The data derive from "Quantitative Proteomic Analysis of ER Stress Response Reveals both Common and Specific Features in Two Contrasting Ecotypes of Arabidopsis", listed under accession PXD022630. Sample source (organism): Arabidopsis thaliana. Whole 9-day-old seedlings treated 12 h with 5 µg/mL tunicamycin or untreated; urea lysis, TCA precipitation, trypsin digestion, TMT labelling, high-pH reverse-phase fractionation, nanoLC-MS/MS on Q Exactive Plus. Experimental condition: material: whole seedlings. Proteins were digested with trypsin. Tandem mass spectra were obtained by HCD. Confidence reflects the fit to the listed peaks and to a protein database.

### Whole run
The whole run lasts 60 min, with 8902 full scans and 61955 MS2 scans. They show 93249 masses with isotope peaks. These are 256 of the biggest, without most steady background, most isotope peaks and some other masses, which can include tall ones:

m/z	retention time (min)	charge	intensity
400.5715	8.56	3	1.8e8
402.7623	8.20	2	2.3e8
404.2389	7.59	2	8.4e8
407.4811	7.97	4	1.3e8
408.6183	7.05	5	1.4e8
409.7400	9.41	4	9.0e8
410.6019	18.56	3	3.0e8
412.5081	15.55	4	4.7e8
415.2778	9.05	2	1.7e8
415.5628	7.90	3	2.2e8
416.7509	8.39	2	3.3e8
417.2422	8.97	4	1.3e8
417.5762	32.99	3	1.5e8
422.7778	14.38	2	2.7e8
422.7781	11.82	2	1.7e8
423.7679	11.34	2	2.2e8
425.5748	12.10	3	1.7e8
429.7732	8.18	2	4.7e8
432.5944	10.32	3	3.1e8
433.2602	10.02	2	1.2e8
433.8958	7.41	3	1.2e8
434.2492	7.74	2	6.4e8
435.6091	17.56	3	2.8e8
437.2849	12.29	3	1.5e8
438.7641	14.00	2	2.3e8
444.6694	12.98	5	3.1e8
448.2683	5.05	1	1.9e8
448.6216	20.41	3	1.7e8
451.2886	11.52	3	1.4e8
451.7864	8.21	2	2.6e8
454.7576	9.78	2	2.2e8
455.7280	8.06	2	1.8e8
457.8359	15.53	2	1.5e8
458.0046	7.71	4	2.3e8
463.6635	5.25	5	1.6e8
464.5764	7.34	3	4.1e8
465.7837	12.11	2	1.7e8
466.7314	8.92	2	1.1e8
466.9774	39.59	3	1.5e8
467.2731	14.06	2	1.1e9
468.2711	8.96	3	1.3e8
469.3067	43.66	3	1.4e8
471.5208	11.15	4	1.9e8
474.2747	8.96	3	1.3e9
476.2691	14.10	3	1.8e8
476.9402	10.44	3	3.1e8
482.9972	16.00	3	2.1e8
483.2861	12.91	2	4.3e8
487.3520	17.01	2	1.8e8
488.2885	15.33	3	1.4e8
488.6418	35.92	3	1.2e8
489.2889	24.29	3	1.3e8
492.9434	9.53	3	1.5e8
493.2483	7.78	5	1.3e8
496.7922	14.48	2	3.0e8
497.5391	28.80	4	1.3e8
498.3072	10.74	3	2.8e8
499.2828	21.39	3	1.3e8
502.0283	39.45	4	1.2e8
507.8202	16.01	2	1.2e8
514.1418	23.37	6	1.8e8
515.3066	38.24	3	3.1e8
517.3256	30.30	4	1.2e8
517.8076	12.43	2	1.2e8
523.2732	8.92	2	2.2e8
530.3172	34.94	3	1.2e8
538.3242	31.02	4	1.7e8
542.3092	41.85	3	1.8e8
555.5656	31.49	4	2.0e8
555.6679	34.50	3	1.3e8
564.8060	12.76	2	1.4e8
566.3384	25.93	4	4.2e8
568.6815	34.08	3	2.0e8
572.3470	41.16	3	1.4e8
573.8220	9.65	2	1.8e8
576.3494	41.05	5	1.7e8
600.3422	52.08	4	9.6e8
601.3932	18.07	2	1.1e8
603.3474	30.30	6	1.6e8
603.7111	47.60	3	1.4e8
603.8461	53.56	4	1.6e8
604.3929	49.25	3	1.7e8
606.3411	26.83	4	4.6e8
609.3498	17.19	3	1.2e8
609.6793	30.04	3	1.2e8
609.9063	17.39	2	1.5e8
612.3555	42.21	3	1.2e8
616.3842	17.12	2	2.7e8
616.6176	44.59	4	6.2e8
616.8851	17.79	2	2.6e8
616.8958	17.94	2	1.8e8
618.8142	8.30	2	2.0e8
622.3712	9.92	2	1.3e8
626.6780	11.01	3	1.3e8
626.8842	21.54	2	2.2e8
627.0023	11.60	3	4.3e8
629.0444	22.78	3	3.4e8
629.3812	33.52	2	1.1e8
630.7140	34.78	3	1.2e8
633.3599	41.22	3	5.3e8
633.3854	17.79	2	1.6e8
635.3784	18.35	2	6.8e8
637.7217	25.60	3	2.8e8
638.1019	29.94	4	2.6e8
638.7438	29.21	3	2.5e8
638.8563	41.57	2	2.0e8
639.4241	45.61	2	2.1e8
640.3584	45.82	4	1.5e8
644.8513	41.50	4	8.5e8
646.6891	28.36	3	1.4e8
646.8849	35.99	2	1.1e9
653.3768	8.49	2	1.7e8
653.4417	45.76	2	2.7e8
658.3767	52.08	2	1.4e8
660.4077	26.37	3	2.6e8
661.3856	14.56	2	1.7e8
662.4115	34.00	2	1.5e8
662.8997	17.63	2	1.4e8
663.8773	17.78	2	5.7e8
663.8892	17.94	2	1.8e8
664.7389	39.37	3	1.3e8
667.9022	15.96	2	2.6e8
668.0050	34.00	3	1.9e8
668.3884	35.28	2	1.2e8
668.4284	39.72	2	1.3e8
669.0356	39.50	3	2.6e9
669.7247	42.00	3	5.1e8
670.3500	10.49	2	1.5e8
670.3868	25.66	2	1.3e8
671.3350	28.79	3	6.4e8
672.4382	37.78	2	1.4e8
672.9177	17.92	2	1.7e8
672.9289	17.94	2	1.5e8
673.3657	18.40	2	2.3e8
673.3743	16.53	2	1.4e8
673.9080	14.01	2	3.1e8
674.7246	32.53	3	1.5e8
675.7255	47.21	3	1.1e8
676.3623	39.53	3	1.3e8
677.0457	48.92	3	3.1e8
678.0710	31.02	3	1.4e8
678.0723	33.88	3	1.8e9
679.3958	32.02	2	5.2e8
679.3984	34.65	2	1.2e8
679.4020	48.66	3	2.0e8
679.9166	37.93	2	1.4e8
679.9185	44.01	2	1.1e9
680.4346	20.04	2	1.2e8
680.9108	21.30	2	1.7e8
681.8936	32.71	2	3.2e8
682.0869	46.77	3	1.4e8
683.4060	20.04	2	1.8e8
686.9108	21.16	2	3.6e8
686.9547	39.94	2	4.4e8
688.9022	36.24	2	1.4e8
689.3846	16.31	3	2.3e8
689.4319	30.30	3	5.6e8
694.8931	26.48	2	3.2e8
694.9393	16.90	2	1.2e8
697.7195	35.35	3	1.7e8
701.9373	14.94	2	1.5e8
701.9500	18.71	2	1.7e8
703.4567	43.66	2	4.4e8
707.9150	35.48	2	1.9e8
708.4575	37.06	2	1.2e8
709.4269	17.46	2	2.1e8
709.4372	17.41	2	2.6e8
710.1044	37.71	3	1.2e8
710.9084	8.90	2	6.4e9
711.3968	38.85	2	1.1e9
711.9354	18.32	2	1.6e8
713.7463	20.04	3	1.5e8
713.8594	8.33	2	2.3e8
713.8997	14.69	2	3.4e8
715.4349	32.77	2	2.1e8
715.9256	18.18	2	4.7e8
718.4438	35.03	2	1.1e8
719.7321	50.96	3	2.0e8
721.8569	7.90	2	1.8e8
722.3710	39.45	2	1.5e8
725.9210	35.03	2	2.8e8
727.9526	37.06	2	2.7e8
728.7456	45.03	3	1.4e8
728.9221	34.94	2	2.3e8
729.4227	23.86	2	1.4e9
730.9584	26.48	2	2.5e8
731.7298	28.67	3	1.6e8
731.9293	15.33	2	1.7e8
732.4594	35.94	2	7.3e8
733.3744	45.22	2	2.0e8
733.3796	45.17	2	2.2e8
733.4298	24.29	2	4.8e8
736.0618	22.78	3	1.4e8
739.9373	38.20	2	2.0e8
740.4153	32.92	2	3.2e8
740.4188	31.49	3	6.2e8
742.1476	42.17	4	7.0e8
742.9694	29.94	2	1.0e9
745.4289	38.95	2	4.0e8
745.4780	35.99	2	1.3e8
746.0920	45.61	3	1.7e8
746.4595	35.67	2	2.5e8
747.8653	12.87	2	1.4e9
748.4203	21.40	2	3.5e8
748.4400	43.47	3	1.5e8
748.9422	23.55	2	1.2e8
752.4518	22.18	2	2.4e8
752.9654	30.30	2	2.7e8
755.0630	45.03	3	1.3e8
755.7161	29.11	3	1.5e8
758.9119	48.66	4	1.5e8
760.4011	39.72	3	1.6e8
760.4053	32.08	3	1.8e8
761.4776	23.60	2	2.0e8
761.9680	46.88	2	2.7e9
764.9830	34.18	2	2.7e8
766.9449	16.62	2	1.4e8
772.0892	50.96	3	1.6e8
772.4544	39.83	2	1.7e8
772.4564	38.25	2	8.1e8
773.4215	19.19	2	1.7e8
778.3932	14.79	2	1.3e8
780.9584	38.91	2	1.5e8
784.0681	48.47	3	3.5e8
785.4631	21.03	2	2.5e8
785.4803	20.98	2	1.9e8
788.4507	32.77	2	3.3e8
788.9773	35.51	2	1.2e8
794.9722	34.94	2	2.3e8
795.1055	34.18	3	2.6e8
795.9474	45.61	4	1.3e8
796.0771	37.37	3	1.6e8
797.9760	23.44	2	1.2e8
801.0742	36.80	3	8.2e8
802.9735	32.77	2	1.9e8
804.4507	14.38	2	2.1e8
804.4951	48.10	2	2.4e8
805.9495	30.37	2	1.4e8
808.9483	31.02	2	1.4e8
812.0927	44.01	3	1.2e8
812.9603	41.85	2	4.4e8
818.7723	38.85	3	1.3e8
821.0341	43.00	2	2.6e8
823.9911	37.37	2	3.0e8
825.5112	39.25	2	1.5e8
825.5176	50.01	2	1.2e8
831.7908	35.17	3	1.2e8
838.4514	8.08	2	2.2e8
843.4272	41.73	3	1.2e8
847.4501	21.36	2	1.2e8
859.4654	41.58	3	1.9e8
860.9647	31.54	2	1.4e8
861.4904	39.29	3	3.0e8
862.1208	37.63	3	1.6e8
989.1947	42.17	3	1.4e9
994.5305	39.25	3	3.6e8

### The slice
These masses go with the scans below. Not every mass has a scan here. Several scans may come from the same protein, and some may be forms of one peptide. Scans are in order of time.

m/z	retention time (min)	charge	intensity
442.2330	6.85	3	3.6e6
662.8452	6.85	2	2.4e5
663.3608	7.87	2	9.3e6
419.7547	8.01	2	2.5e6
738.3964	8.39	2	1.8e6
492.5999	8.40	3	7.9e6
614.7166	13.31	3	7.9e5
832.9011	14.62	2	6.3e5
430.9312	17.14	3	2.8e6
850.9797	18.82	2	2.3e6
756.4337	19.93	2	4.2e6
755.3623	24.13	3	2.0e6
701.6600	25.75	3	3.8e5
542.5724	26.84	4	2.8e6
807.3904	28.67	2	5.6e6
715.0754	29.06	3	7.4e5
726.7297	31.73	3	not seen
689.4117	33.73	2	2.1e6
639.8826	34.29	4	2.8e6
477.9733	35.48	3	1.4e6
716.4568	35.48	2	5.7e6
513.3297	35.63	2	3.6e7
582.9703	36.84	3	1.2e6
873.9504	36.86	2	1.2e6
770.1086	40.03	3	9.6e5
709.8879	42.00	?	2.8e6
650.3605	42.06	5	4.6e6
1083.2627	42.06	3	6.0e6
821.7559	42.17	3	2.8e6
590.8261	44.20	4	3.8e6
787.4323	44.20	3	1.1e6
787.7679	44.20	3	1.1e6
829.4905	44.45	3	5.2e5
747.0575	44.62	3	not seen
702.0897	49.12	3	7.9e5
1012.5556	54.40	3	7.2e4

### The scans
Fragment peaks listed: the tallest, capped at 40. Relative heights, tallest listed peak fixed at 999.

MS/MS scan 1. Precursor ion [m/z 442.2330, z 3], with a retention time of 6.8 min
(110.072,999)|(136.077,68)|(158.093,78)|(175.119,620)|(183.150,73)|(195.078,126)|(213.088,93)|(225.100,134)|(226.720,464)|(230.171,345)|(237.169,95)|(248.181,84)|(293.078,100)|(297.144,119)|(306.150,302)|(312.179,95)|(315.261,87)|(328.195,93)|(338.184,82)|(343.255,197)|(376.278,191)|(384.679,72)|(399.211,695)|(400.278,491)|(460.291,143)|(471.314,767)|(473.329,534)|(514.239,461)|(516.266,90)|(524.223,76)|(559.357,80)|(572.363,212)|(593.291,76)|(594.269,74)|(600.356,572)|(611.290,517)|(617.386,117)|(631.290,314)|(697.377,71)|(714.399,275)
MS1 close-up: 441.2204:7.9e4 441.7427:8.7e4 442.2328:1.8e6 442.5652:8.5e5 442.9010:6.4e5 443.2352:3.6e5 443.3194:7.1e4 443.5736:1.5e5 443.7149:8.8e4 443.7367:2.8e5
Best match: (+229.16)-LGAENPDSHR [high, 90%]
Protein: N-terminal acetyltransferase A complex auxiliary subunit NAA15 (NAA15, Q8VZM1)
Interpreted peaks: H immonium 110.07, y1-NH3 158.09, y1 175.12, int. PD 213.09, int. SH 225.10, whole tag 230.17, y5-H2O++ 297.14, y5++ 306.15, y2 312.18, a1 315.26, b1 343.26, y3 399.21, b2 400.28, b3 471.31, y4 514.24, a4 572.36, y5-NH3 594.27, b4 600.36, y5 611.29, b5-NH3 697.38, b5 714.40

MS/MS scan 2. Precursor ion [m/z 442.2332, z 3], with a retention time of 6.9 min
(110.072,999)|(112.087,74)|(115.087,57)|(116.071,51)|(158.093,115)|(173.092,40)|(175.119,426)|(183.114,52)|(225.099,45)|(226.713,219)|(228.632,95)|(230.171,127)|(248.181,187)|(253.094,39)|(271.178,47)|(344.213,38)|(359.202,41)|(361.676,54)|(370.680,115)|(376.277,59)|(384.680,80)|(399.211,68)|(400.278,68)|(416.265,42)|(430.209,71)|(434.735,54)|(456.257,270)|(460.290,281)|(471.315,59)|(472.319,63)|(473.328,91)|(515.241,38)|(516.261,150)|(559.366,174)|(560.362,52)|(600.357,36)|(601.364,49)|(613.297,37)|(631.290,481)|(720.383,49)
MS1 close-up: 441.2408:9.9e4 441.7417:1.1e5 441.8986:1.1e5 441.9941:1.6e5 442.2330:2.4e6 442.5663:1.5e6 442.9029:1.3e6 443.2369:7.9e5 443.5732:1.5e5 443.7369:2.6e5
Same precursor as scan 1 and at about the same time. Recurring here: that scan's b2, b3, b4, y1 and y3.
Best match: (+229.16)-LGAENPDSHR [high, 90%]
Protein: N-terminal acetyltransferase A complex auxiliary subunit NAA15 (NAA15, Q8VZM1)
Interpreted peaks: H immonium 110.07, R-NH3 immonium 112.09, y1-NH3 158.09, y1 175.12, whole tag 230.17, y3 399.21, b2 400.28, b3 471.32, b4 600.36

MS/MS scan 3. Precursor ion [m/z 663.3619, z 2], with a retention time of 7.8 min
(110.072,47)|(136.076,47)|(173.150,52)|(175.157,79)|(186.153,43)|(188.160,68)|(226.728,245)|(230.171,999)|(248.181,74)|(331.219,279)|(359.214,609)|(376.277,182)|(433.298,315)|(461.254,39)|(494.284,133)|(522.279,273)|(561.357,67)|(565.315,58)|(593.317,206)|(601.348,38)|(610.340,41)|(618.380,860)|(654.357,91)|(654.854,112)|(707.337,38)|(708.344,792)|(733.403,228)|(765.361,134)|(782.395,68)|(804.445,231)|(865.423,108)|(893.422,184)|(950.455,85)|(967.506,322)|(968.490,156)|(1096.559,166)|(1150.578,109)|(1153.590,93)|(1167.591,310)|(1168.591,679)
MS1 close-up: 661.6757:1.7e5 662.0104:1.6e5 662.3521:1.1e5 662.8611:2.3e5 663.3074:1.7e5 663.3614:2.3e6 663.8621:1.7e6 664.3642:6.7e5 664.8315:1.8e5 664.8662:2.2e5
Best match: (+229.16)-EYADGQGK(+229.16) [very high, 99%]
Protein: Peroxidase 37 (PER37, Q9LDN9)
Interpreted peaks: Y immonium 136.08, whole tag 230.17, a1 331.22, b1 359.21, y1 376.28, y2 433.30, a2 494.28, b2 522.28, y3 561.36, a3 565.32, b3 593.32, y4-NH3 601.35, y4 618.38, precursor-H2O++ 654.36, precursor-NH3++ 654.85, b4 708.34, y5 733.40, b5 765.36, y6 804.45, a6 865.42, b6 893.42, y7 967.51

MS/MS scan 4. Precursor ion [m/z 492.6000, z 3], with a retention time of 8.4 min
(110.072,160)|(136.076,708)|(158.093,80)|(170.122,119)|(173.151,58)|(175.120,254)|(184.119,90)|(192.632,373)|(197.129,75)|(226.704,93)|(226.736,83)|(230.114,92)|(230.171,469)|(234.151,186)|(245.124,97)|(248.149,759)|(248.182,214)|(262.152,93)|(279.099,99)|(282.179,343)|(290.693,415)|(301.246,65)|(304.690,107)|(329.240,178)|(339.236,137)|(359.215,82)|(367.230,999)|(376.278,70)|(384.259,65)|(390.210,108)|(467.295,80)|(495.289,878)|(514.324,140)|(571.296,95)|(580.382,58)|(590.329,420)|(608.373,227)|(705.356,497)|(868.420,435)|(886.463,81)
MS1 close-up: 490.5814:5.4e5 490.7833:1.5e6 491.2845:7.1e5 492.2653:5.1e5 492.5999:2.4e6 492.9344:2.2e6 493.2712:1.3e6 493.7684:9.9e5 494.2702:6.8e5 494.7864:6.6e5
Best match: (+229.16)-HQIYDVTQSR [high, 90%]
Protein: Membrane steroid-binding protein 1 (MSBP1, Q9XFM6)
Interpreted peaks: H immonium 110.07, Y immonium 136.08, y1-NH3 158.09, y1 175.12, b1++ 184.12, int. TQ 230.11, whole tag 230.17, y2-NH3 245.12, b2++ 248.15, y2 262.15, int. YD 279.10, b3++ 304.69, a1 339.24, b1 367.23, y3 390.21, a2 467.30, b2 495.29, a3 580.38, y5 590.33, b3 608.37, y6 705.36, y7 868.42, b5 886.46

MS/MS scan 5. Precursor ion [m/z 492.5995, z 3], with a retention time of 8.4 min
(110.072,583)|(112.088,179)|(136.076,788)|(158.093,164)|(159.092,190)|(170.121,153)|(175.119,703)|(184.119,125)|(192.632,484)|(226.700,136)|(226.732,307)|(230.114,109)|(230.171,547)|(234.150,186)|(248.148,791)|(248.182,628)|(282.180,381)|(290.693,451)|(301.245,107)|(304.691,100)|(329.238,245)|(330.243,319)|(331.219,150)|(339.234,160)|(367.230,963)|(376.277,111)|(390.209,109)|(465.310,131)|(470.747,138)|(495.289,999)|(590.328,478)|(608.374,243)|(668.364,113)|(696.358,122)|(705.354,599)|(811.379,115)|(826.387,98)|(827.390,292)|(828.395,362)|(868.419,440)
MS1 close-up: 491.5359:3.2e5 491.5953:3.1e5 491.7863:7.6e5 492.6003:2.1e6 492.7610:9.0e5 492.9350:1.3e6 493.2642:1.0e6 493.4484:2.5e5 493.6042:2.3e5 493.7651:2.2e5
The same precursor as scan 4 and at about the same time. The peaks in common include that scan's b2++, b3, b3++, y1, y3, y5, y6 and y7.
Best match: (+229.16)-HQIYDVTQSR [high, 90%]
Protein: Membrane steroid-binding protein 1 (MSBP1, Q9XFM6)
Interpreted peaks: H immonium 110.07, R-NH3 immonium 112.09, Y immonium 136.08, y1-NH3 158.09, y1 175.12, b1++ 184.12, int. TQ 230.11, whole tag 230.17, b2++ 248.15, b3++ 304.69, a1 339.23, b1 367.23, y3 390.21, b2 495.29, y5 590.33, b3 608.37, y6 705.35, y7 868.42

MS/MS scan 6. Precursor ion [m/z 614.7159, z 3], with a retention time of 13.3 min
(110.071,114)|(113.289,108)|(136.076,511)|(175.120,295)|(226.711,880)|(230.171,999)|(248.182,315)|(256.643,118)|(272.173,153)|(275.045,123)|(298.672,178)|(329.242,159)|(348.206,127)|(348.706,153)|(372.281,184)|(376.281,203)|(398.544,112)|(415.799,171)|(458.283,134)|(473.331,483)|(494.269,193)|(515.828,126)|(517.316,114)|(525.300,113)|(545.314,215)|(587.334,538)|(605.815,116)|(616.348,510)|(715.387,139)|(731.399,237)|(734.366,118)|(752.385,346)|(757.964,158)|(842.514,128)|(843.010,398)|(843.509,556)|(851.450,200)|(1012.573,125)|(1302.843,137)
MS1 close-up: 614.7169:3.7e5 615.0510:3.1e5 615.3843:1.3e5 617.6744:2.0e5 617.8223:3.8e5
Best match: (+229.16)-VESAPVAEK(+229.16)PK(+229.16) [high, 90%]
Protein: Dihydrolipoyllysine-residue succinyltransferase component of 2-oxoglutarate dehydrogenase complex 2, mitochondrial (At4g26910, Q8H107)
Interpreted peaks: whole tag 230.17, b1 329.24, y1 376.28, y3++ 415.80, b2 458.28, y2 473.33, y5++ 515.83, a3 517.32, b3 545.31, b4 616.35, b8 1012.57

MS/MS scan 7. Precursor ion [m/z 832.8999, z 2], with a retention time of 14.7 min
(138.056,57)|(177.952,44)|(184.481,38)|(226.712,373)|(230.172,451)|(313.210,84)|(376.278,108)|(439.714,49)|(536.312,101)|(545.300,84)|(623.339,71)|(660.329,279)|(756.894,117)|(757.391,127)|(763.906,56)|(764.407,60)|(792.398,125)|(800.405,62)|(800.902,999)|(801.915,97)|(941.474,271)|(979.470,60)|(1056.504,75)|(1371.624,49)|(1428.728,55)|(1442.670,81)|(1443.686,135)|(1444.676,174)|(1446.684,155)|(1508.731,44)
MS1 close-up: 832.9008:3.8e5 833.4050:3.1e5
Best match: (+229.16)-M(+15.99)MTDGFNSC(+57.02)K(+229.16) [low, 60%]; else (+229.16)-MM(+15.99)TDGFNSC(+57.02)K(+229.16) [very low, 30%]
Protein: Glutamate--glyoxylate aminotransferase 2 (GGAT2, Q9S7E9)
Interpreted peaks under the best match: whole tag 230.17, y1 376.28, y2 536.31, b3-CH4SO 545.30, y3 623.34, b4-CH4SO 660.33, precursor-CH4SO++ 800.90, y6 941.47, y7 1056.50

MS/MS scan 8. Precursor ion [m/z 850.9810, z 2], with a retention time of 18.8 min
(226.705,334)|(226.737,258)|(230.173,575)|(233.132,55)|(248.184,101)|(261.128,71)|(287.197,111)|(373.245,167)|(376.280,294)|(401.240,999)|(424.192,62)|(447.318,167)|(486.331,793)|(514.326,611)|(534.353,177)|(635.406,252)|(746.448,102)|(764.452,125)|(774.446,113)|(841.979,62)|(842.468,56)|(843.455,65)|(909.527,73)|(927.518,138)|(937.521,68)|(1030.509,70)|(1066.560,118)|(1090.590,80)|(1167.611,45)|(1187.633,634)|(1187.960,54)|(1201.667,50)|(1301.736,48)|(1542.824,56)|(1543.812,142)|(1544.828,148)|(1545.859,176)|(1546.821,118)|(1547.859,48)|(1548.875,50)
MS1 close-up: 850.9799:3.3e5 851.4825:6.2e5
Best match: (+229.16)-GNIPYYETSAK(+229.16) [very high, 99%]
Protein: Ras-related protein RABG3e (RABG3E, Q9XI98)
Interpreted peaks: whole tag 230.17, int. PY-CO 233.13, int. PY 261.13, b1 287.20, a2 373.25, y1 376.28, b2 401.24, int. PYY 424.19, y2 447.32, a3 486.33, b3 514.33, y3 534.35, y4 635.41, y5-H2O 746.45, y5 764.45, b5 774.45, precursor-H2O++ 841.98, precursor-NH3++ 842.47, a6 909.53, y6 927.52, b6 937.52, b7 1066.56, y7 1090.59, b8 1167.61, y8 1187.63

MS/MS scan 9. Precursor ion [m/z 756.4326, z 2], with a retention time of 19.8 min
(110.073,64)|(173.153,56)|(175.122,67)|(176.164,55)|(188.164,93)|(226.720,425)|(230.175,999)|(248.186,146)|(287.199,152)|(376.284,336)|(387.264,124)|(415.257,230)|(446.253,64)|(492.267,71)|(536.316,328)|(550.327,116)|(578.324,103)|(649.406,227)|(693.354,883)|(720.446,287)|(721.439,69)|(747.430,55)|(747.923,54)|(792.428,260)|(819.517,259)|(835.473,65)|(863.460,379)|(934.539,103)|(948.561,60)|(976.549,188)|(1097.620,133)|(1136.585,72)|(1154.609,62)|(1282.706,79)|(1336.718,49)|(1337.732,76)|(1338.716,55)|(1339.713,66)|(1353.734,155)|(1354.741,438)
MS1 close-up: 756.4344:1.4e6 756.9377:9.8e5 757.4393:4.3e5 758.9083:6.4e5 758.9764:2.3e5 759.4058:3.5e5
Best match: (+229.16)-GQYDVALC(+57.02)K(+229.16) [very high, 99%]
Protein: N-terminal acetyltransferase A complex auxiliary subunit NAA15 (NAA15, Q8VZM1)
Interpreted peaks: whole tag 230.18, b1 287.20, y1 376.28, a2 387.26, b2 415.26, y2 536.32, a3 550.33, b3 578.32, y3 649.41, b4 693.35, y4 720.45, y4 M+1 721.44, precursor-H2O++ 747.43, precursor-NH3++ 747.92, b5 792.43, y5 819.52, a6 835.47, b6 863.46, y6 934.54, a7 948.56, b7 976.55, y7 1097.62, b8 1136.59

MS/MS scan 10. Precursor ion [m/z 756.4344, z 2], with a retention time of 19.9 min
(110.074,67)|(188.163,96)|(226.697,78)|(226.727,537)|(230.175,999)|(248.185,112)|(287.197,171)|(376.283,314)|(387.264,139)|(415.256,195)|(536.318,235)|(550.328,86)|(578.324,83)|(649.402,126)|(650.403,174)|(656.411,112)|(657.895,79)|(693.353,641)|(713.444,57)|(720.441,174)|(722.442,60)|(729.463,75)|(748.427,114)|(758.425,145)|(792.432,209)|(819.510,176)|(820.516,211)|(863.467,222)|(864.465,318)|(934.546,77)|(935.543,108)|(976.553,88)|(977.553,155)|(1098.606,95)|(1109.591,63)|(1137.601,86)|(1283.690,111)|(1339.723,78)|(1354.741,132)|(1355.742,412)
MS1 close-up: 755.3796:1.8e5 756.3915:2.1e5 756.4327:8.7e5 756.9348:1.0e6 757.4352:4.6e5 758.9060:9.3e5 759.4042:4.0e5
The same precursor as scan 9 and at about the same time. Shared peaks include scan 9's b6, b7, y1, y2, y3, y4, y5 and y6.
Best match: (+229.16)-GQYDVALC(+57.02)K(+229.16) [very high, 99%]
Protein: N-terminal acetyltransferase A complex auxiliary subunit NAA15 (NAA15, Q8VZM1)
Interpreted peaks: whole tag 230.18, b1 287.20, y1 376.28, a2 387.26, b2 415.26, y2 536.32, a3 550.33, b3 578.32, y3 649.40, b4 693.35, y4 720.44, b5 792.43, y5 819.51, b6 863.47, y6 934.55, b7 976.55

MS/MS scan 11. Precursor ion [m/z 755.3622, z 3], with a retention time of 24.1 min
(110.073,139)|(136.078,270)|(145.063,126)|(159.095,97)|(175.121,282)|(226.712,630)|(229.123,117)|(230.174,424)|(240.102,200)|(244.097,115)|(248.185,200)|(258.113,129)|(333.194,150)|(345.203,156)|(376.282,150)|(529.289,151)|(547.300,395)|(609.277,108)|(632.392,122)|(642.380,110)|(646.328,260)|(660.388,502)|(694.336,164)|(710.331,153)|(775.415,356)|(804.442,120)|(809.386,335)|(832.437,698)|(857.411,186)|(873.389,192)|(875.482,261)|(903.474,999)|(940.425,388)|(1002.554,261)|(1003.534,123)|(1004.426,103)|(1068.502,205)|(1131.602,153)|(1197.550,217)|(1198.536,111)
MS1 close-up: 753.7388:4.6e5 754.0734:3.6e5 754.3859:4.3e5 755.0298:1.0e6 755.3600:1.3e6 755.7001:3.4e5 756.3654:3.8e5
Best match: (+229.16)-DTTLNGGVEQM(+15.99)YTEM(+15.99)ASR [high, 90%]
Protein: Large ribosomal subunit protein eL20x (RPL18AC, Q9LUD4)
Interpreted peaks: Y immonium 136.08, y1 175.12, whole tag 230.17, y3 333.19, b1 345.20, b3-H2O 529.29, b3 547.30, y5 609.28, a4 632.39, b4-H2O 642.38, y6-CH4SO 646.33, b4 660.39, y6 710.33, y7-CH4SO 809.39, y7 873.39

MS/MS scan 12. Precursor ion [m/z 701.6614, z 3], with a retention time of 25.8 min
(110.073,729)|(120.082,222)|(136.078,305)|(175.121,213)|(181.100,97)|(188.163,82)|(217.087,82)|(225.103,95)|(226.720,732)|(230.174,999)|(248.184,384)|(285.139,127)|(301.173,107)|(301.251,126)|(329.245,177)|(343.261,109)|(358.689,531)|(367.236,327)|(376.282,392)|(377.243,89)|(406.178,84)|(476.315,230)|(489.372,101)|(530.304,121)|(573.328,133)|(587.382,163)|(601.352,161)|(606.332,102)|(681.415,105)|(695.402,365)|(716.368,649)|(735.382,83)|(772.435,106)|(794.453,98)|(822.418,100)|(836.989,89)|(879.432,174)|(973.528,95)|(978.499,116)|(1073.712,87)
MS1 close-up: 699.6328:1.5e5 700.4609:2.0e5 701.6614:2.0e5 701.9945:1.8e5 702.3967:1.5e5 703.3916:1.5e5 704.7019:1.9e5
Best match: (+229.16)-HYADISEDQFDFHSY [moderate, 80%]
Protein: N-terminal acetyltransferase A complex auxiliary subunit NAA15 (NAA15, Q8VZM1), if the peptide is right
Interpreted peaks: H immonium 110.07, F immonium 120.08, Y immonium 136.08, whole tag 230.17, b3++ 301.17, b4++ 358.69, b1 367.24, y3 406.18, b2 530.30, b4 716.37

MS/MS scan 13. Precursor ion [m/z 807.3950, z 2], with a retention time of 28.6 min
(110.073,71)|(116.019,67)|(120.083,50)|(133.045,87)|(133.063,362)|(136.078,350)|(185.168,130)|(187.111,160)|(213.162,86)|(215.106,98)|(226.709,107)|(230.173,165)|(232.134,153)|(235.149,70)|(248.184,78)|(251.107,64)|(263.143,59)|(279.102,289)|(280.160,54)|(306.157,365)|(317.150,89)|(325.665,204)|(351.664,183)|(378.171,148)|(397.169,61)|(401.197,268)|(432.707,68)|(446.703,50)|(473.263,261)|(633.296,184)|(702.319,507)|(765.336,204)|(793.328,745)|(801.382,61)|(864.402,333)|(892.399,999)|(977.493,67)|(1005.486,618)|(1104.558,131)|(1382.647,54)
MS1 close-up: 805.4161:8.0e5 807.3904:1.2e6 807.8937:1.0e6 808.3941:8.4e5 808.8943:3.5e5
Best match: (+229.16)-GADC(+57.02)C(+57.02)VLVYDVN [very high, 99%]
Protein: Ras-related protein RABG3e (RABG3E, Q9XI98) (or a close relative)
Interpreted peaks: C(cam) immonium 133.05, y1 133.06, Y immonium 136.08, int. VL-CO 185.17, int. VL 213.16, y2-NH3 215.11, whole tag 230.17, y2 232.13, int. VY-CO 235.15, int. YD-CO 251.11, int. VY 263.14, int. YD 279.10, int. VYD 378.17, b3 473.26, b4 633.30, a5 765.34, b5 793.33, a6 864.40, b6 892.40, a7 977.49, b7 1005.49, b8 1104.56, b10 1382.65

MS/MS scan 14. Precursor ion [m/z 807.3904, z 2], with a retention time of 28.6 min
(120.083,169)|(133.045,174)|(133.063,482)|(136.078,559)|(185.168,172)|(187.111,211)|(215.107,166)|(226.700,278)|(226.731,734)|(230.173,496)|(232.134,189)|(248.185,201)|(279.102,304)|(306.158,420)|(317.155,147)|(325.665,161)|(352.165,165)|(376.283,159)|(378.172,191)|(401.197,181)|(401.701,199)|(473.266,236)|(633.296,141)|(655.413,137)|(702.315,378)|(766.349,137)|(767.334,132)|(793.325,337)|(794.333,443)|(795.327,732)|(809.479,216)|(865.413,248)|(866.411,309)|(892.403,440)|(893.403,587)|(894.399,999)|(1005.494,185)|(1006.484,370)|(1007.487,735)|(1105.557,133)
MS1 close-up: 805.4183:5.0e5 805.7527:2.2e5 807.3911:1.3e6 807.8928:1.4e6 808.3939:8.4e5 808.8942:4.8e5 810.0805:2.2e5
Same precursor as scan 13 and at about the same time. Shared peaks include that scan's b3, b4, b5, b6, b7, y1 and y2.
Best match: (+229.16)-GADC(+57.02)C(+57.02)VLVYDVN [very high, 99%]
Protein: Ras-related protein RABG3e (RABG3E, Q9XI98) (or a close relative)
Interpreted peaks: C(cam) immonium 133.05, y1 133.06, Y immonium 136.08, y2-NH3 215.11, whole tag 230.17, y2 232.13, int. VYD 378.17, b3 473.27, b4 633.30, b5 793.33, b6 892.40, b7 1005.49

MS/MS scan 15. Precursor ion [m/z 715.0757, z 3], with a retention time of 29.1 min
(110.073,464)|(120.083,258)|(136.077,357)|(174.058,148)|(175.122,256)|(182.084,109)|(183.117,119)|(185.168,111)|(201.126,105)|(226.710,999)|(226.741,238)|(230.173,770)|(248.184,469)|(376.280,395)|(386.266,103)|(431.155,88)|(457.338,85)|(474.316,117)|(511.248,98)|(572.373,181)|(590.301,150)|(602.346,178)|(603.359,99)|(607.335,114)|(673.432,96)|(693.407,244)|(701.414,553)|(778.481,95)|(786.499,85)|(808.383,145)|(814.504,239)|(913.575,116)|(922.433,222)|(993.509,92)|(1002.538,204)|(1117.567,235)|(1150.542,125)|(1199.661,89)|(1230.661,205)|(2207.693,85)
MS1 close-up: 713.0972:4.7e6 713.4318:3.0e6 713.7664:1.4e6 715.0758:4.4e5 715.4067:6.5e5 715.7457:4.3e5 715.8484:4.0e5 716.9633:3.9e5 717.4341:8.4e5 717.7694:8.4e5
Best match: VK(+229.16)DEIVLDGNDIELVSR [very high, 99%]
Protein: Large ribosomal subunit protein uL6z/uL6y (RPL9B, P49209)
Interpreted peaks: y1 175.12, whole tag 230.17, b2 457.34, y4 474.32, b3 572.37, int. K(+229.16)DE 602.35, y5 603.36, y11-NH3++ 607.34, a4 673.43, b4 701.41, a5 786.50, b5 814.50, b6 913.58, y9 1002.54, y10 1117.57, y11 1230.66

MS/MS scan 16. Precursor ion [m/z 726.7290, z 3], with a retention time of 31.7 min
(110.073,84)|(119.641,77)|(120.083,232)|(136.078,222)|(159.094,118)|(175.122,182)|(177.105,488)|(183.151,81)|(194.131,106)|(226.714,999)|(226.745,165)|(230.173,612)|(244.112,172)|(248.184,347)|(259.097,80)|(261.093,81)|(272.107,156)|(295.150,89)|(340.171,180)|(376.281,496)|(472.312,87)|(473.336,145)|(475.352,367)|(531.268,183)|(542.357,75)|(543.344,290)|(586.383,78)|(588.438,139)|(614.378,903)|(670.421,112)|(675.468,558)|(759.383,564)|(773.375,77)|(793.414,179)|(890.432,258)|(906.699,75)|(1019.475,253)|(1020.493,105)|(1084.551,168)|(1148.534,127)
Best match: (+229.16)-GEDIDMEEAGNISIVK(+229.16) [very high, 99%]
Protein: Cytochrome P450 71B2 (CYP71B2, O65788)
Interpreted peaks: whole tag 230.17, y1 376.28, y2 475.35, b3 531.27, y3 588.44, y4 675.47, b5 759.38, b6 890.43, b7 1019.48, b7 M+1 1020.49

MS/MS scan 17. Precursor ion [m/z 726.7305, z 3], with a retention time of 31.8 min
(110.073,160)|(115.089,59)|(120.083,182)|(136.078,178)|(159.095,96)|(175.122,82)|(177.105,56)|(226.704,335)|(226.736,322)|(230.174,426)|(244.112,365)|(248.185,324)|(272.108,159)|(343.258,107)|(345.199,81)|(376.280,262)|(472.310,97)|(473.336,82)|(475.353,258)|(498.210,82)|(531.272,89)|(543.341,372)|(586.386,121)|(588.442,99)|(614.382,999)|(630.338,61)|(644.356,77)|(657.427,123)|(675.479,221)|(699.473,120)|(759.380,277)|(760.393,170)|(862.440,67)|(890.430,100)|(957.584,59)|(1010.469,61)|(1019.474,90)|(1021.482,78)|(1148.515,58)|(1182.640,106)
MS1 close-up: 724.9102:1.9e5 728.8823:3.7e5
Same precursor as scan 16 and at about the same time. Shared peaks include scan 16's b3, b5, b6, b7, y1, y2, y3 and y4.
Best match: (+229.16)-GEDIDMEEAGNISIVK(+229.16) [very high, 99%]
Protein: Cytochrome P450 71B2 (CYP71B2, O65788)
Interpreted peaks: whole tag 230.17, y1 376.28, y2 475.35, b3 531.27, y3 588.44, b4 644.36, y4 675.48, b5 759.38, b5 M+1 760.39, a6 862.44, b6 890.43, b7 1019.47, b8 1148.52

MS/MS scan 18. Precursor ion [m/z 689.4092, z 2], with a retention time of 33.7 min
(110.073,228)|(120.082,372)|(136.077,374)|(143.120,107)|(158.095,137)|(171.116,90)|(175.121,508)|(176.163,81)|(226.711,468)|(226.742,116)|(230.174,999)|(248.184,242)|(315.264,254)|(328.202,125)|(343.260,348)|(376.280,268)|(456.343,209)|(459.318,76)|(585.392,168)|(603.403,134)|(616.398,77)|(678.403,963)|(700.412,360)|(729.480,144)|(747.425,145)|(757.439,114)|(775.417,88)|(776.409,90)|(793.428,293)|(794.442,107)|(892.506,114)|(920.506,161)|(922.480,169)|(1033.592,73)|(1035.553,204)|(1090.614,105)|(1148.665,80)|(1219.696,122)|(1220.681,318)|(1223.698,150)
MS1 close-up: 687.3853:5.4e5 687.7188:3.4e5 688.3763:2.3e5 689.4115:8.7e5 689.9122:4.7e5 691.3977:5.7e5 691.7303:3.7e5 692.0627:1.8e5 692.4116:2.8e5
Best match: (+229.16)-IIEDSTNK(+229.16) [high, 85%]
Protein: N-terminal acetyltransferase A complex auxiliary subunit NAA15 (NAA15, Q8VZM1)
Interpreted peaks: whole tag 230.17, a1 315.26, b1 343.26, y1 376.28, b2 456.34, b3 585.39, y4 678.40, b4 700.41, y5-H2O 775.42, y5-NH3 776.41, y5 793.43, y5 M+1 794.44, y6 922.48, y7 1035.55

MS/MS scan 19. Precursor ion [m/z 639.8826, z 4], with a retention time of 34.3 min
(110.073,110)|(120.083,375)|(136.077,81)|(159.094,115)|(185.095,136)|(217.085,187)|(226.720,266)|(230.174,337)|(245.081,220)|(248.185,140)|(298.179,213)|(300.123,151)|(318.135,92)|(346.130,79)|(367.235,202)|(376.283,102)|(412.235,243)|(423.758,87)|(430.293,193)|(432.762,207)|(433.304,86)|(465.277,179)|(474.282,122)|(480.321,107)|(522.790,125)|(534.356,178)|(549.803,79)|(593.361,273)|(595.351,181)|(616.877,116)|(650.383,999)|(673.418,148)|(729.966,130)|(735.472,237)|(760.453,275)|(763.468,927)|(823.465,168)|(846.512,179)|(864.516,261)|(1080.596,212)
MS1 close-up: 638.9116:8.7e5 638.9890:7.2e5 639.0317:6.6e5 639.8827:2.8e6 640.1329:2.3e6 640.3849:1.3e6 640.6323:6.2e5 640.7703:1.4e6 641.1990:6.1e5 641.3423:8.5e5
Best match: (+229.16)-HLN(+0.98)LDFQLIK(+229.16)DPETGK(+229.16) [very high, 99%]
Protein: Large ribosomal subunit protein uL6z/uL6y (RPL9B, P49209)
Interpreted peaks: H immonium 110.07, F immonium 120.08, whole tag 230.17, b3++ 298.18, b1 367.24, y1 376.28, b5++ 412.24, y2 433.30, b2 480.32, y3 534.36, b7++ 549.80, b3 595.35, y7++ 616.88, y8++ 673.42, y9++ 729.97, y5 760.45, b5 823.47

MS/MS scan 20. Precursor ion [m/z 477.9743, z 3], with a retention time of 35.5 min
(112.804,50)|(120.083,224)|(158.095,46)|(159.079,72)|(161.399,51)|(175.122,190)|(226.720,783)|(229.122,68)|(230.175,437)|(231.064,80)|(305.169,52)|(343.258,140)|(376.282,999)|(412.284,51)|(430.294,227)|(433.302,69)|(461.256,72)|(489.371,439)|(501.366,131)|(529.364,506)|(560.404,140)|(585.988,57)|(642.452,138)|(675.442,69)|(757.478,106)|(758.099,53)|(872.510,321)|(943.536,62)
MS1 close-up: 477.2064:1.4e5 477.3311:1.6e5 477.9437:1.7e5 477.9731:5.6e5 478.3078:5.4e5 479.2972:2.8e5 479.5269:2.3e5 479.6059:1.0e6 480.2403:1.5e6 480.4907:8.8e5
Best match: (+229.16)-ISVLN(+0.98)DALK(+229.16) [very high, 99%]
Protein: Small ribosomal subunit protein uS8z/uS8w (RPS15AA, P42798)
Interpreted peaks: int. LN(+0.98) 229.12, whole tag 230.18, int. N(+0.98)D 231.06, b1 343.26, y1 376.28, b2-H2O 412.28, b2 430.29, y2 489.37, a3 501.37, b3 529.36, y3 560.40, b4 642.45, y4 675.44, b5 757.48, b6 872.51, b7 943.54

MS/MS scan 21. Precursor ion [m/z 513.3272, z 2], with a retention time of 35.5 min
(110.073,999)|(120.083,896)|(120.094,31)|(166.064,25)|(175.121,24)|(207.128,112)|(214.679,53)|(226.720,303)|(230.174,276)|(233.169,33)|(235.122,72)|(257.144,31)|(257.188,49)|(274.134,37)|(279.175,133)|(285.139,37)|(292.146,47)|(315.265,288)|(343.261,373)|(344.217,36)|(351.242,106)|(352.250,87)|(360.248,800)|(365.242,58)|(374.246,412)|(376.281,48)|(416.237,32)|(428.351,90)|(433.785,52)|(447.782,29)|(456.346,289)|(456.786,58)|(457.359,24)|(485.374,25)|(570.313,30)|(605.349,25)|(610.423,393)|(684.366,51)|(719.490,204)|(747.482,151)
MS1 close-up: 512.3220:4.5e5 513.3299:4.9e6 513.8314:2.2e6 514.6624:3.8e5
Best match: (+229.16)-LIGPHFL [very high, 99%]
Protein: hypothetical protein (At4g34290, A0A178UX40)
Interpreted peaks: H immonium 110.07, F immonium 120.08, int. PH-CO 207.13, whole tag 230.17, int. PH 235.12, int. HF-CO 257.14, y2 279.18, int. HF 285.14, int. GPH 292.15, a1 315.27, b1 343.26, b5-H2O++ 365.24, b5++ 374.25, y3 416.24, a2 428.35, b6++ 447.78, b2 456.35, a3 485.37, y5 570.31, b4 610.42, a5 719.49, b5 747.48

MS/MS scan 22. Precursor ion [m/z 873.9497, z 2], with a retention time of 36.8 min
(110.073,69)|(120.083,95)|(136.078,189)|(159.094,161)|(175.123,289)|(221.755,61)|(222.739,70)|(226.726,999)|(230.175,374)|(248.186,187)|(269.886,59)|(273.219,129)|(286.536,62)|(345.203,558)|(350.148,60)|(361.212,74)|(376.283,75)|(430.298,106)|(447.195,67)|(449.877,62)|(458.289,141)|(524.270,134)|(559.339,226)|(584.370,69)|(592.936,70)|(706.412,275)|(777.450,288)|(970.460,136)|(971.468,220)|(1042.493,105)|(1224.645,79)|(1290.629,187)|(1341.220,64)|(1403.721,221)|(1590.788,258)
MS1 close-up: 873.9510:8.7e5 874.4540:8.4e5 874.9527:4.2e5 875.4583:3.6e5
Best match: (+229.16)-DITFAPYGEYWR [very high, 98%]
Protein: Cytochrome P450 71B2 (CYP71B2, O65788)
Interpreted peaks: F immonium 120.08, Y immonium 136.08, W immonium 159.09, y1 175.12, whole tag 230.18, b1 345.20, a2 430.30, int. PYGE 447.20, b2 458.29, y3 524.27, b3 559.34, b4 706.41, b5 777.45, y7 970.46

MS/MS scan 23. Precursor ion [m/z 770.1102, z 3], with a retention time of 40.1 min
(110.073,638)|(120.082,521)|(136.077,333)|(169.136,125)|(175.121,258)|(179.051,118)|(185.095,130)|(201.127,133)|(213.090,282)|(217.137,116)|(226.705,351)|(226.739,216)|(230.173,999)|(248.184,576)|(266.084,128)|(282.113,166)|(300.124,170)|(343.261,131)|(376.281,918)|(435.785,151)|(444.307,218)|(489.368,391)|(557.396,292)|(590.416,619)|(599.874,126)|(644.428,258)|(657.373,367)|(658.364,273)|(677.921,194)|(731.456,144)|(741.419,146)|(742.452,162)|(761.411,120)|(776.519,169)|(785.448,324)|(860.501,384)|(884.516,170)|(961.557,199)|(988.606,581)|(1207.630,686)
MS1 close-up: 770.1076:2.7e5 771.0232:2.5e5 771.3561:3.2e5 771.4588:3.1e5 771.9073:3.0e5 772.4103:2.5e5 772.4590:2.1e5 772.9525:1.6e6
Best match: (+229.16)-TILSSETMDIPDSVTIK(+229.16) [very high, 99%]
Protein: Large ribosomal subunit protein uL6z/uL6y (RPL9B, P49209)
Interpreted peaks: whole tag 230.17, int. PDS-H2O 282.11, int. PDS 300.12, y1 376.28, b2 444.31, y2 489.37, b3 557.40, y3 590.42, b4 644.43, b5 731.46, y5 776.52, b6 860.50, b7 961.56, y7 988.61, b9 1207.63

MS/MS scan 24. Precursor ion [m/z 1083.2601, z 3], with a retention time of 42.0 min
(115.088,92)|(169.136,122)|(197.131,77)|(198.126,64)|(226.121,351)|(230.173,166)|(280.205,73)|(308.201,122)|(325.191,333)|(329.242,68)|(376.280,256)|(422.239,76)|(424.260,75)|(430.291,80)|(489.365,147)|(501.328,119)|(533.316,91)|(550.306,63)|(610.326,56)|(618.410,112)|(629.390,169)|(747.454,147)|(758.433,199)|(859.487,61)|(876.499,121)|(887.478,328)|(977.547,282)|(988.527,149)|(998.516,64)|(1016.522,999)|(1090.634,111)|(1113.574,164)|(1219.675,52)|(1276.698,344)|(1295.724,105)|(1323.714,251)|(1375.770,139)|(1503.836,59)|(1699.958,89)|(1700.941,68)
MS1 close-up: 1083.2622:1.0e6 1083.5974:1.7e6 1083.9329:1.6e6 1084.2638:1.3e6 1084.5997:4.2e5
Best match: (+229.16)-SLAQEEEPPIPQPVQVGEITEEELK(+229.16) [very high, 99%]
Protein: Membrane steroid-binding protein 1 (MSBP1, Q9XFM6)
Interpreted peaks: int. PV-CO 169.14, int. PV 197.13, int. PQ-CO 198.13, int. PQ 226.12, whole tag 230.17, int. PPI 308.20, int. QPV 325.19, y1 376.28, int. PQPV 422.24, int. PVQV 424.26, b2 430.29, y2 489.37, b3 501.33, int. PPIPQ 533.32, int. PQPVQ 550.31, int. PVQVGE 610.33, y3 618.41, b4 629.39, y4 747.45, b5 758.43, a6 859.49, y5 876.50, b6 887.48, y6 977.55, a7 988.53, b7-H2O 998.52, b7 1016.52, y7 1090.63, b8 1113.57, y8 1219.68, y9 1276.70, a10 1295.72, b10 1323.71, y10 1375.77, y11 1503.84, y13 1699.96, y13 M+1 1700.94

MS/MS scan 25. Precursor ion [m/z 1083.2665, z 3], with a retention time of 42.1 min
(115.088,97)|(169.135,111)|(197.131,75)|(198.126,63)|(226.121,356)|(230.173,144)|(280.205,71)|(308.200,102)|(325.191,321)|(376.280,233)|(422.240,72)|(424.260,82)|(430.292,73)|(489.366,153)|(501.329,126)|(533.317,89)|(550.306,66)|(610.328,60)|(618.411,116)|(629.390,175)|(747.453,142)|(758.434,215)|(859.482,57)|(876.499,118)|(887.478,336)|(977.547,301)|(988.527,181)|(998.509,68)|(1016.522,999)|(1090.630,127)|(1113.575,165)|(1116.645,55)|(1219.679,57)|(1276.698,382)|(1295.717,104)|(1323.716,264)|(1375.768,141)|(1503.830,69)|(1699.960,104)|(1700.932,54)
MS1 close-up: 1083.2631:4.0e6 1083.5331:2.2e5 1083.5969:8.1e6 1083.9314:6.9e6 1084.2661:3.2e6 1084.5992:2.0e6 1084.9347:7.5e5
Same precursor as scan 24 and at about the same time. Shared peaks include that scan's y5, y6, y7, y8, y9, y10, y11 and y13.
Best match: (+229.16)-SLAQEEEPPIPQPVQVGEITEEELK(+229.16) [very high, 99%]
Protein: Membrane steroid-binding protein 1 (MSBP1, Q9XFM6)
Interpreted peaks: int. PV-CO 169.14, int. PV 197.13, int. PQ-CO 198.13, int. PQ 226.12, whole tag 230.17, int. PPI 308.20, int. QPV 325.19, y1 376.28, int. PQPV 422.24, int. PVQV 424.26, b2 430.29, y2 489.37, b3 501.33, int. PPIPQ 533.32, int. PQPVQ 550.31, int. PVQVGE 610.33, y3 618.41, b4 629.39, y4 747.45, b5 758.43, a6 859.48, y5 876.50, b6 887.48, y6 977.55, a7 988.53, b7-H2O 998.51, b7 1016.52, y7 1090.63, b8 1113.58, y8 1219.68, y9 1276.70, a10 1295.72, b10 1323.72, y10 1375.77, y11 1503.83, y13 1699.96

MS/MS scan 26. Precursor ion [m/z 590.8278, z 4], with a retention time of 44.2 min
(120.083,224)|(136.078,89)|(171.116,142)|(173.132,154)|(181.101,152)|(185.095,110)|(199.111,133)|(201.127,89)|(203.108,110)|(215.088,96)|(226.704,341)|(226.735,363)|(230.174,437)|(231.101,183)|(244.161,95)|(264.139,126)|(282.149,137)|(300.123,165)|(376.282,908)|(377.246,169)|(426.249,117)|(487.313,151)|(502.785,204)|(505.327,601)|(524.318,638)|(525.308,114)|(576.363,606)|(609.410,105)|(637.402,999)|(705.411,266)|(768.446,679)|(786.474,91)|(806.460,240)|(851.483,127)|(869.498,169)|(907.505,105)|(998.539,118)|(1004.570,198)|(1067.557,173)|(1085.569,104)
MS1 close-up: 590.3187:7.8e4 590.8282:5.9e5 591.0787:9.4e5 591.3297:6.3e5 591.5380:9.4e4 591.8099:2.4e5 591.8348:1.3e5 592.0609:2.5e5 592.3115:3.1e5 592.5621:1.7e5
Best match: (+229.16)-FFLMTESISAPTTEAEK(+229.16) [very high, 99%]
Protein: N-terminal acetyltransferase A complex auxiliary subunit NAA15 (NAA15, Q8VZM1)
Interpreted peaks: F immonium 120.08, int. PT-CO 171.12, int. SI-CO 173.13, int. PT-H2O 181.10, int. TT-H2O 185.10, int. PT 199.11, int. SI 201.13, int. TT 203.11, whole tag 230.17, int. TE 231.10, y2-H2O++ 244.16, y1 376.28, b1 377.25, y2-H2O 487.31, y7++ 502.79, y2 505.33, b2 524.32, y3 576.36, a3 609.41, b3 637.40, y4 705.41, b4 768.45, y5 806.46, b5-H2O 851.48, b5 869.50, y6 907.51, b6 998.54, y7 1004.57, b7-H2O 1067.56, b7 1085.57

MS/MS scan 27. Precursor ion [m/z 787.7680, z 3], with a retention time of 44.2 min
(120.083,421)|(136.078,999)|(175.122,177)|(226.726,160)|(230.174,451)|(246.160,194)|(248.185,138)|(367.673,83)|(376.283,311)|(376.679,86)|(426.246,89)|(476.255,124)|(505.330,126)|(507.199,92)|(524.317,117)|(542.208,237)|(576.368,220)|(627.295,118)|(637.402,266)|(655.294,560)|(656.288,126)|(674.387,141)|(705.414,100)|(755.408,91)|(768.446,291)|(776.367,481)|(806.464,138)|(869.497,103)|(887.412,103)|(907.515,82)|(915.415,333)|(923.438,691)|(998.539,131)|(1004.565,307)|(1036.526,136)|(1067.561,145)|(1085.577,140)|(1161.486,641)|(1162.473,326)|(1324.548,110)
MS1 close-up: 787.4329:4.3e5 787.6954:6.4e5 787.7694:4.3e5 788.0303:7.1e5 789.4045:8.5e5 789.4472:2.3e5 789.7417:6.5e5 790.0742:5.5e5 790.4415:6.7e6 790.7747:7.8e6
Best match: (+229.16)-FFLMTESISAPTTEAEK(+229.16) with an M+1 precursor [very high, 99%]
Protein: N-terminal acetyltransferase A complex auxiliary subunit NAA15 (NAA15, Q8VZM1)
Interpreted peaks: F immonium 120.08, whole tag 230.17, y1 376.28, y2 505.33, b2 524.32, y3 576.37, b3 637.40, y4 705.41, b4 768.45, y5 806.46, b5 869.50, y6 907.52, b6 998.54, y7 1004.57, b7-H2O 1067.56, b7 1085.58

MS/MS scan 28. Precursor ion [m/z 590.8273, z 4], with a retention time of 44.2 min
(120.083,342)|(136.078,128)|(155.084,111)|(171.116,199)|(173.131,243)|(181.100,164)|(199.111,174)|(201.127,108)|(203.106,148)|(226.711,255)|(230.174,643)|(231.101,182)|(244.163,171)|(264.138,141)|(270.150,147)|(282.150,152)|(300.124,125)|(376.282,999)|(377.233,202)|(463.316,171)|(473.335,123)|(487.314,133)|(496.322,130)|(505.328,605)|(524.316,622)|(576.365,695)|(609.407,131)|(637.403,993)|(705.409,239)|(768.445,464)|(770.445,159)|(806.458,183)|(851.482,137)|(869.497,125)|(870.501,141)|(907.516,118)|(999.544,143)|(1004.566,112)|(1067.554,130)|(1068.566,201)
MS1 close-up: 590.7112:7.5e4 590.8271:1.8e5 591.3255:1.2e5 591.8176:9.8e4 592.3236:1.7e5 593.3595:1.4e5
Same precursor as scan 26 and at about the same time. The peaks in common include scan 26's b5, y1, y2, y3, y4, y5, y6 and y7.
Best match: (+229.16)-FFLMTESISAPTTEAEK(+229.16) [very high, 99%]
Protein: N-terminal acetyltransferase A complex auxiliary subunit NAA15 (NAA15, Q8VZM1)
Interpreted peaks: F immonium 120.08, int. PT-CO 171.12, int. SI-CO 173.13, int. PT-H2O 181.10, int. PT 199.11, int. SI 201.13, int. TT 203.11, whole tag 230.17, int. TE 231.10, y2-H2O++ 244.16, int. APT 270.15, y1 376.28, y2-H2O 487.31, a2 496.32, y2 505.33, b2 524.32, y3 576.37, a3 609.41, b3 637.40, y4 705.41, b4 768.45, y5 806.46, b5-H2O 851.48, b5 869.50, y6 907.52, y7 1004.57, b7-H2O 1067.55

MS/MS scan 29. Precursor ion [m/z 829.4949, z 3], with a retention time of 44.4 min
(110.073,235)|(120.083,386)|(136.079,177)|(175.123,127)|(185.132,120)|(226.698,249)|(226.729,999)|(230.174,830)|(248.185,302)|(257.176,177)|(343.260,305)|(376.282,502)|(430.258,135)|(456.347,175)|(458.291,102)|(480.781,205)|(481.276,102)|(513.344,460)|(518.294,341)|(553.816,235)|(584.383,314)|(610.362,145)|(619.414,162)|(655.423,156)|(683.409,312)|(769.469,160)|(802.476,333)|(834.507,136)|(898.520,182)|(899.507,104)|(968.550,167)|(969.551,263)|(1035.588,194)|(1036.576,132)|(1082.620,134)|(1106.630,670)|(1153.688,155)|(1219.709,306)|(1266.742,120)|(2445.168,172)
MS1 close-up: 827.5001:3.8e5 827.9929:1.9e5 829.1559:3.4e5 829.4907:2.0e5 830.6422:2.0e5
Best match: (+229.16)-LIYTNSGGAILALAENAAHK(+229.16) with an M+1 precursor [very high, 99%]
Protein: Topless-related protein 4 (TPR4, Q27GK7)
Interpreted peaks: H immonium 110.07, Y immonium 136.08, int. AI 185.13, whole tag 230.17, y2++ 257.18, b1 343.26, y1 376.28, b2 456.35, y2 513.34, y3 584.38, b3 619.41, y4 655.42, y5 769.47, b5 834.51, y6 898.52, y7 969.55, b8 1035.59, b8 M+1 1036.58, b9 1106.63, y9 1153.69, b10 1219.71

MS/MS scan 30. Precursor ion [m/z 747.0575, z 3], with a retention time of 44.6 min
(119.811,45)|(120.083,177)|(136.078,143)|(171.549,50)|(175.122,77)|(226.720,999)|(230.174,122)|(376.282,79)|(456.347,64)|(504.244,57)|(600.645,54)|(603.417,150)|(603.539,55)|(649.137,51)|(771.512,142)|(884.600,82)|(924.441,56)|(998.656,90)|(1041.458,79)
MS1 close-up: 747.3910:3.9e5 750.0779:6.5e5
Best match: unknown

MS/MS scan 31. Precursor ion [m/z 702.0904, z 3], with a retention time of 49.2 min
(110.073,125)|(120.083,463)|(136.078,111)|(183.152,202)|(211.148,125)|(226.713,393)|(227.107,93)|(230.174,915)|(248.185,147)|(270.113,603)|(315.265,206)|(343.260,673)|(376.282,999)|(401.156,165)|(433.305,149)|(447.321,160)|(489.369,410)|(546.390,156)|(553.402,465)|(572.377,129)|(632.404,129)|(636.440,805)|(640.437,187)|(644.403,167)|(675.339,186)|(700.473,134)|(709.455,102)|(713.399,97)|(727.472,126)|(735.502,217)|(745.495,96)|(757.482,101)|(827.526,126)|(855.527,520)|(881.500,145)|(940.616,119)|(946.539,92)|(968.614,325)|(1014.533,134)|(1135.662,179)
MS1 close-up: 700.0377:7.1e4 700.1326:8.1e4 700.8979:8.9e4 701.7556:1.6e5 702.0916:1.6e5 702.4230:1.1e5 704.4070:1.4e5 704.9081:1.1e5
Best match: not identified

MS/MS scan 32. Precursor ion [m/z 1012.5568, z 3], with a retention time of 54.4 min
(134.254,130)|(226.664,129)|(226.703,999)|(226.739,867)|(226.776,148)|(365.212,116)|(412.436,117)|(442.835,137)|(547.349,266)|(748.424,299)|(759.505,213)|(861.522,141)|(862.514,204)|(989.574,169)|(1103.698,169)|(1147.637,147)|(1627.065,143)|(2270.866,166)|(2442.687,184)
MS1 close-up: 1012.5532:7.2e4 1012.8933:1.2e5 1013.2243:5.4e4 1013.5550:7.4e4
Best match: (+229.16)-EEFLIQASPSDPENFPFVVIGNK(+229.16) [low, 55%]; else (+229.16)-EEFLIQASPSDPENFPFVVLGNK(+229.16) [very low, 30%]
Protein: Ras-related protein RABG3e (RABG3E, Q9XI98) (or a close relative)
Interpreted peaks under the best match: y3 547.35, b4 748.42, y5 759.51, b5 861.52, b6 989.57, b8 1147.64

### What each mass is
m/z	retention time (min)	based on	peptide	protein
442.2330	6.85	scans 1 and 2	(+229.16)-LGAENPDSHR	NAA15
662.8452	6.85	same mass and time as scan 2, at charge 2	(+229.16)-LGAENPDSHR	NAA15
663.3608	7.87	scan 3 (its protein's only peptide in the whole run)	(+229.16)-EYADGQGK(+229.16)	PER37 (rests on one peptide)
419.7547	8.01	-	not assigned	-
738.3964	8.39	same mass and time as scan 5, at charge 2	(+229.16)-HQIYDVTQSR	MSBP1
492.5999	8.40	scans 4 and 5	(+229.16)-HQIYDVTQSR	MSBP1
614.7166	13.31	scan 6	(+229.16)-VESAPVAEK(+229.16)PK(+229.16)	At4g26910
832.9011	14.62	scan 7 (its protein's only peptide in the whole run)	(+229.16)-M(+15.99)MTDGFNSC(+57.02)K(+229.16) (site uncertain)	GGAT2 (rests on one peptide)
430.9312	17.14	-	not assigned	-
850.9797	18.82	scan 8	(+229.16)-GNIPYYETSAK(+229.16)	RABG3E
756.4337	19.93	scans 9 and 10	(+229.16)-GQYDVALC(+57.02)K(+229.16)	NAA15
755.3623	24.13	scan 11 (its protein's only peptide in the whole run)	(+229.16)-DTTLNGGVEQM(+15.99)YTEM(+15.99)ASR	RPL18AC (rests on one peptide)
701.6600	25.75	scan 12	(+229.16)-HYADISEDQFDFHSY (uncertain)	NAA15, if the peptide is right
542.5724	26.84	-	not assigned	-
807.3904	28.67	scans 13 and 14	(+229.16)-GADC(+57.02)C(+57.02)VLVYDVN	RABG3E (or a close relative)
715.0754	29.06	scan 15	VK(+229.16)DEIVLDGNDIELVSR	RPL9B
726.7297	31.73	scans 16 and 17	(+229.16)-GEDIDMEEAGNISIVK(+229.16)	CYP71B2
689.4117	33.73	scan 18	(+229.16)-IIEDSTNK(+229.16)	NAA15
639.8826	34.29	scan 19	(+229.16)-HLN(+0.98)LDFQLIK(+229.16)DPETGK(+229.16)	RPL9B
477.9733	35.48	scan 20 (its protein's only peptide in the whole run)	(+229.16)-ISVLN(+0.98)DALK(+229.16)	RPS15AA (rests on one peptide)
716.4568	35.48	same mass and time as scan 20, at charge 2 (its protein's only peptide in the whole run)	(+229.16)-ISVLN(+0.98)DALK(+229.16)	RPS15AA (rests on one peptide)
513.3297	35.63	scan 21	(+229.16)-LIGPHFL	hypothetical protein (A0A178UX40)
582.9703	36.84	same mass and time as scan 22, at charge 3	(+229.16)-DITFAPYGEYWR	CYP71B2
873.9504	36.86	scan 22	(+229.16)-DITFAPYGEYWR	CYP71B2
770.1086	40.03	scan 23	(+229.16)-TILSSETMDIPDSVTIK(+229.16)	RPL9B
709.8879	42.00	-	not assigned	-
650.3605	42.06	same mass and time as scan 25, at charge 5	(+229.16)-SLAQEEEPPIPQPVQVGEITEEELK(+229.16)	MSBP1
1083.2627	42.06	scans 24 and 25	(+229.16)-SLAQEEEPPIPQPVQVGEITEEELK(+229.16)	MSBP1
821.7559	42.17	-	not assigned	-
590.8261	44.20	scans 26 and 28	(+229.16)-FFLMTESISAPTTEAEK(+229.16)	NAA15
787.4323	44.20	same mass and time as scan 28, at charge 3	(+229.16)-FFLMTESISAPTTEAEK(+229.16)	NAA15
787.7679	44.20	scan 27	(+229.16)-FFLMTESISAPTTEAEK(+229.16) with an M+1 precursor	NAA15
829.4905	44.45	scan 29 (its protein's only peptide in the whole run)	(+229.16)-LIYTNSGGAILALAENAAHK(+229.16) with an M+1 precursor	TPR4 (rests on one peptide)
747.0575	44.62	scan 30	not assigned	-
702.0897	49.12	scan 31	not assigned	-
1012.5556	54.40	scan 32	(+229.16)-EEFLIQASPSDPENFPFVVIGNK(+229.16) (I or L uncertain)	RABG3E (or a close relative)

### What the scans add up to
- Scans 1, 2, 9, 10, 18, 26, 27 and 28: 4 peptides of N-terminal acetyltransferase A complex auxiliary subunit NAA15 (NAA15, Q8VZM1). These scans cover residues 394-402, 697-706, 711-727 and 787-794 of its 897 residues. Scan 12 may belong here too.
- Scans 4, 5, 24 and 25: 2 peptides of Membrane steroid-binding protein 1 (MSBP1, Q9XFM6). These scans cover residues 57-81 and 98-107 of its 220 residues.
- Scans 8, 13, 14 and 32: 3 peptides of Ras-related protein RABG3e (RABG3E, Q9XI98). These scans cover residues 80-91, 104-126 and 150-160 of its 206 residues. 2 of the peptides could also come from a close relative.
- Scans 15, 19 and 23: 3 peptides of Large ribosomal subunit protein uL6z/uL6y (RPL9B, P49209). These scans cover residues 3-19, 40-55 and 143-159 of its 194 residues.
- Scans 16, 17 and 22: 2 peptides of Cytochrome P450 71B2 (CYP71B2, O65788). These scans cover residues 113-124 and 475-490 of its 502 residues.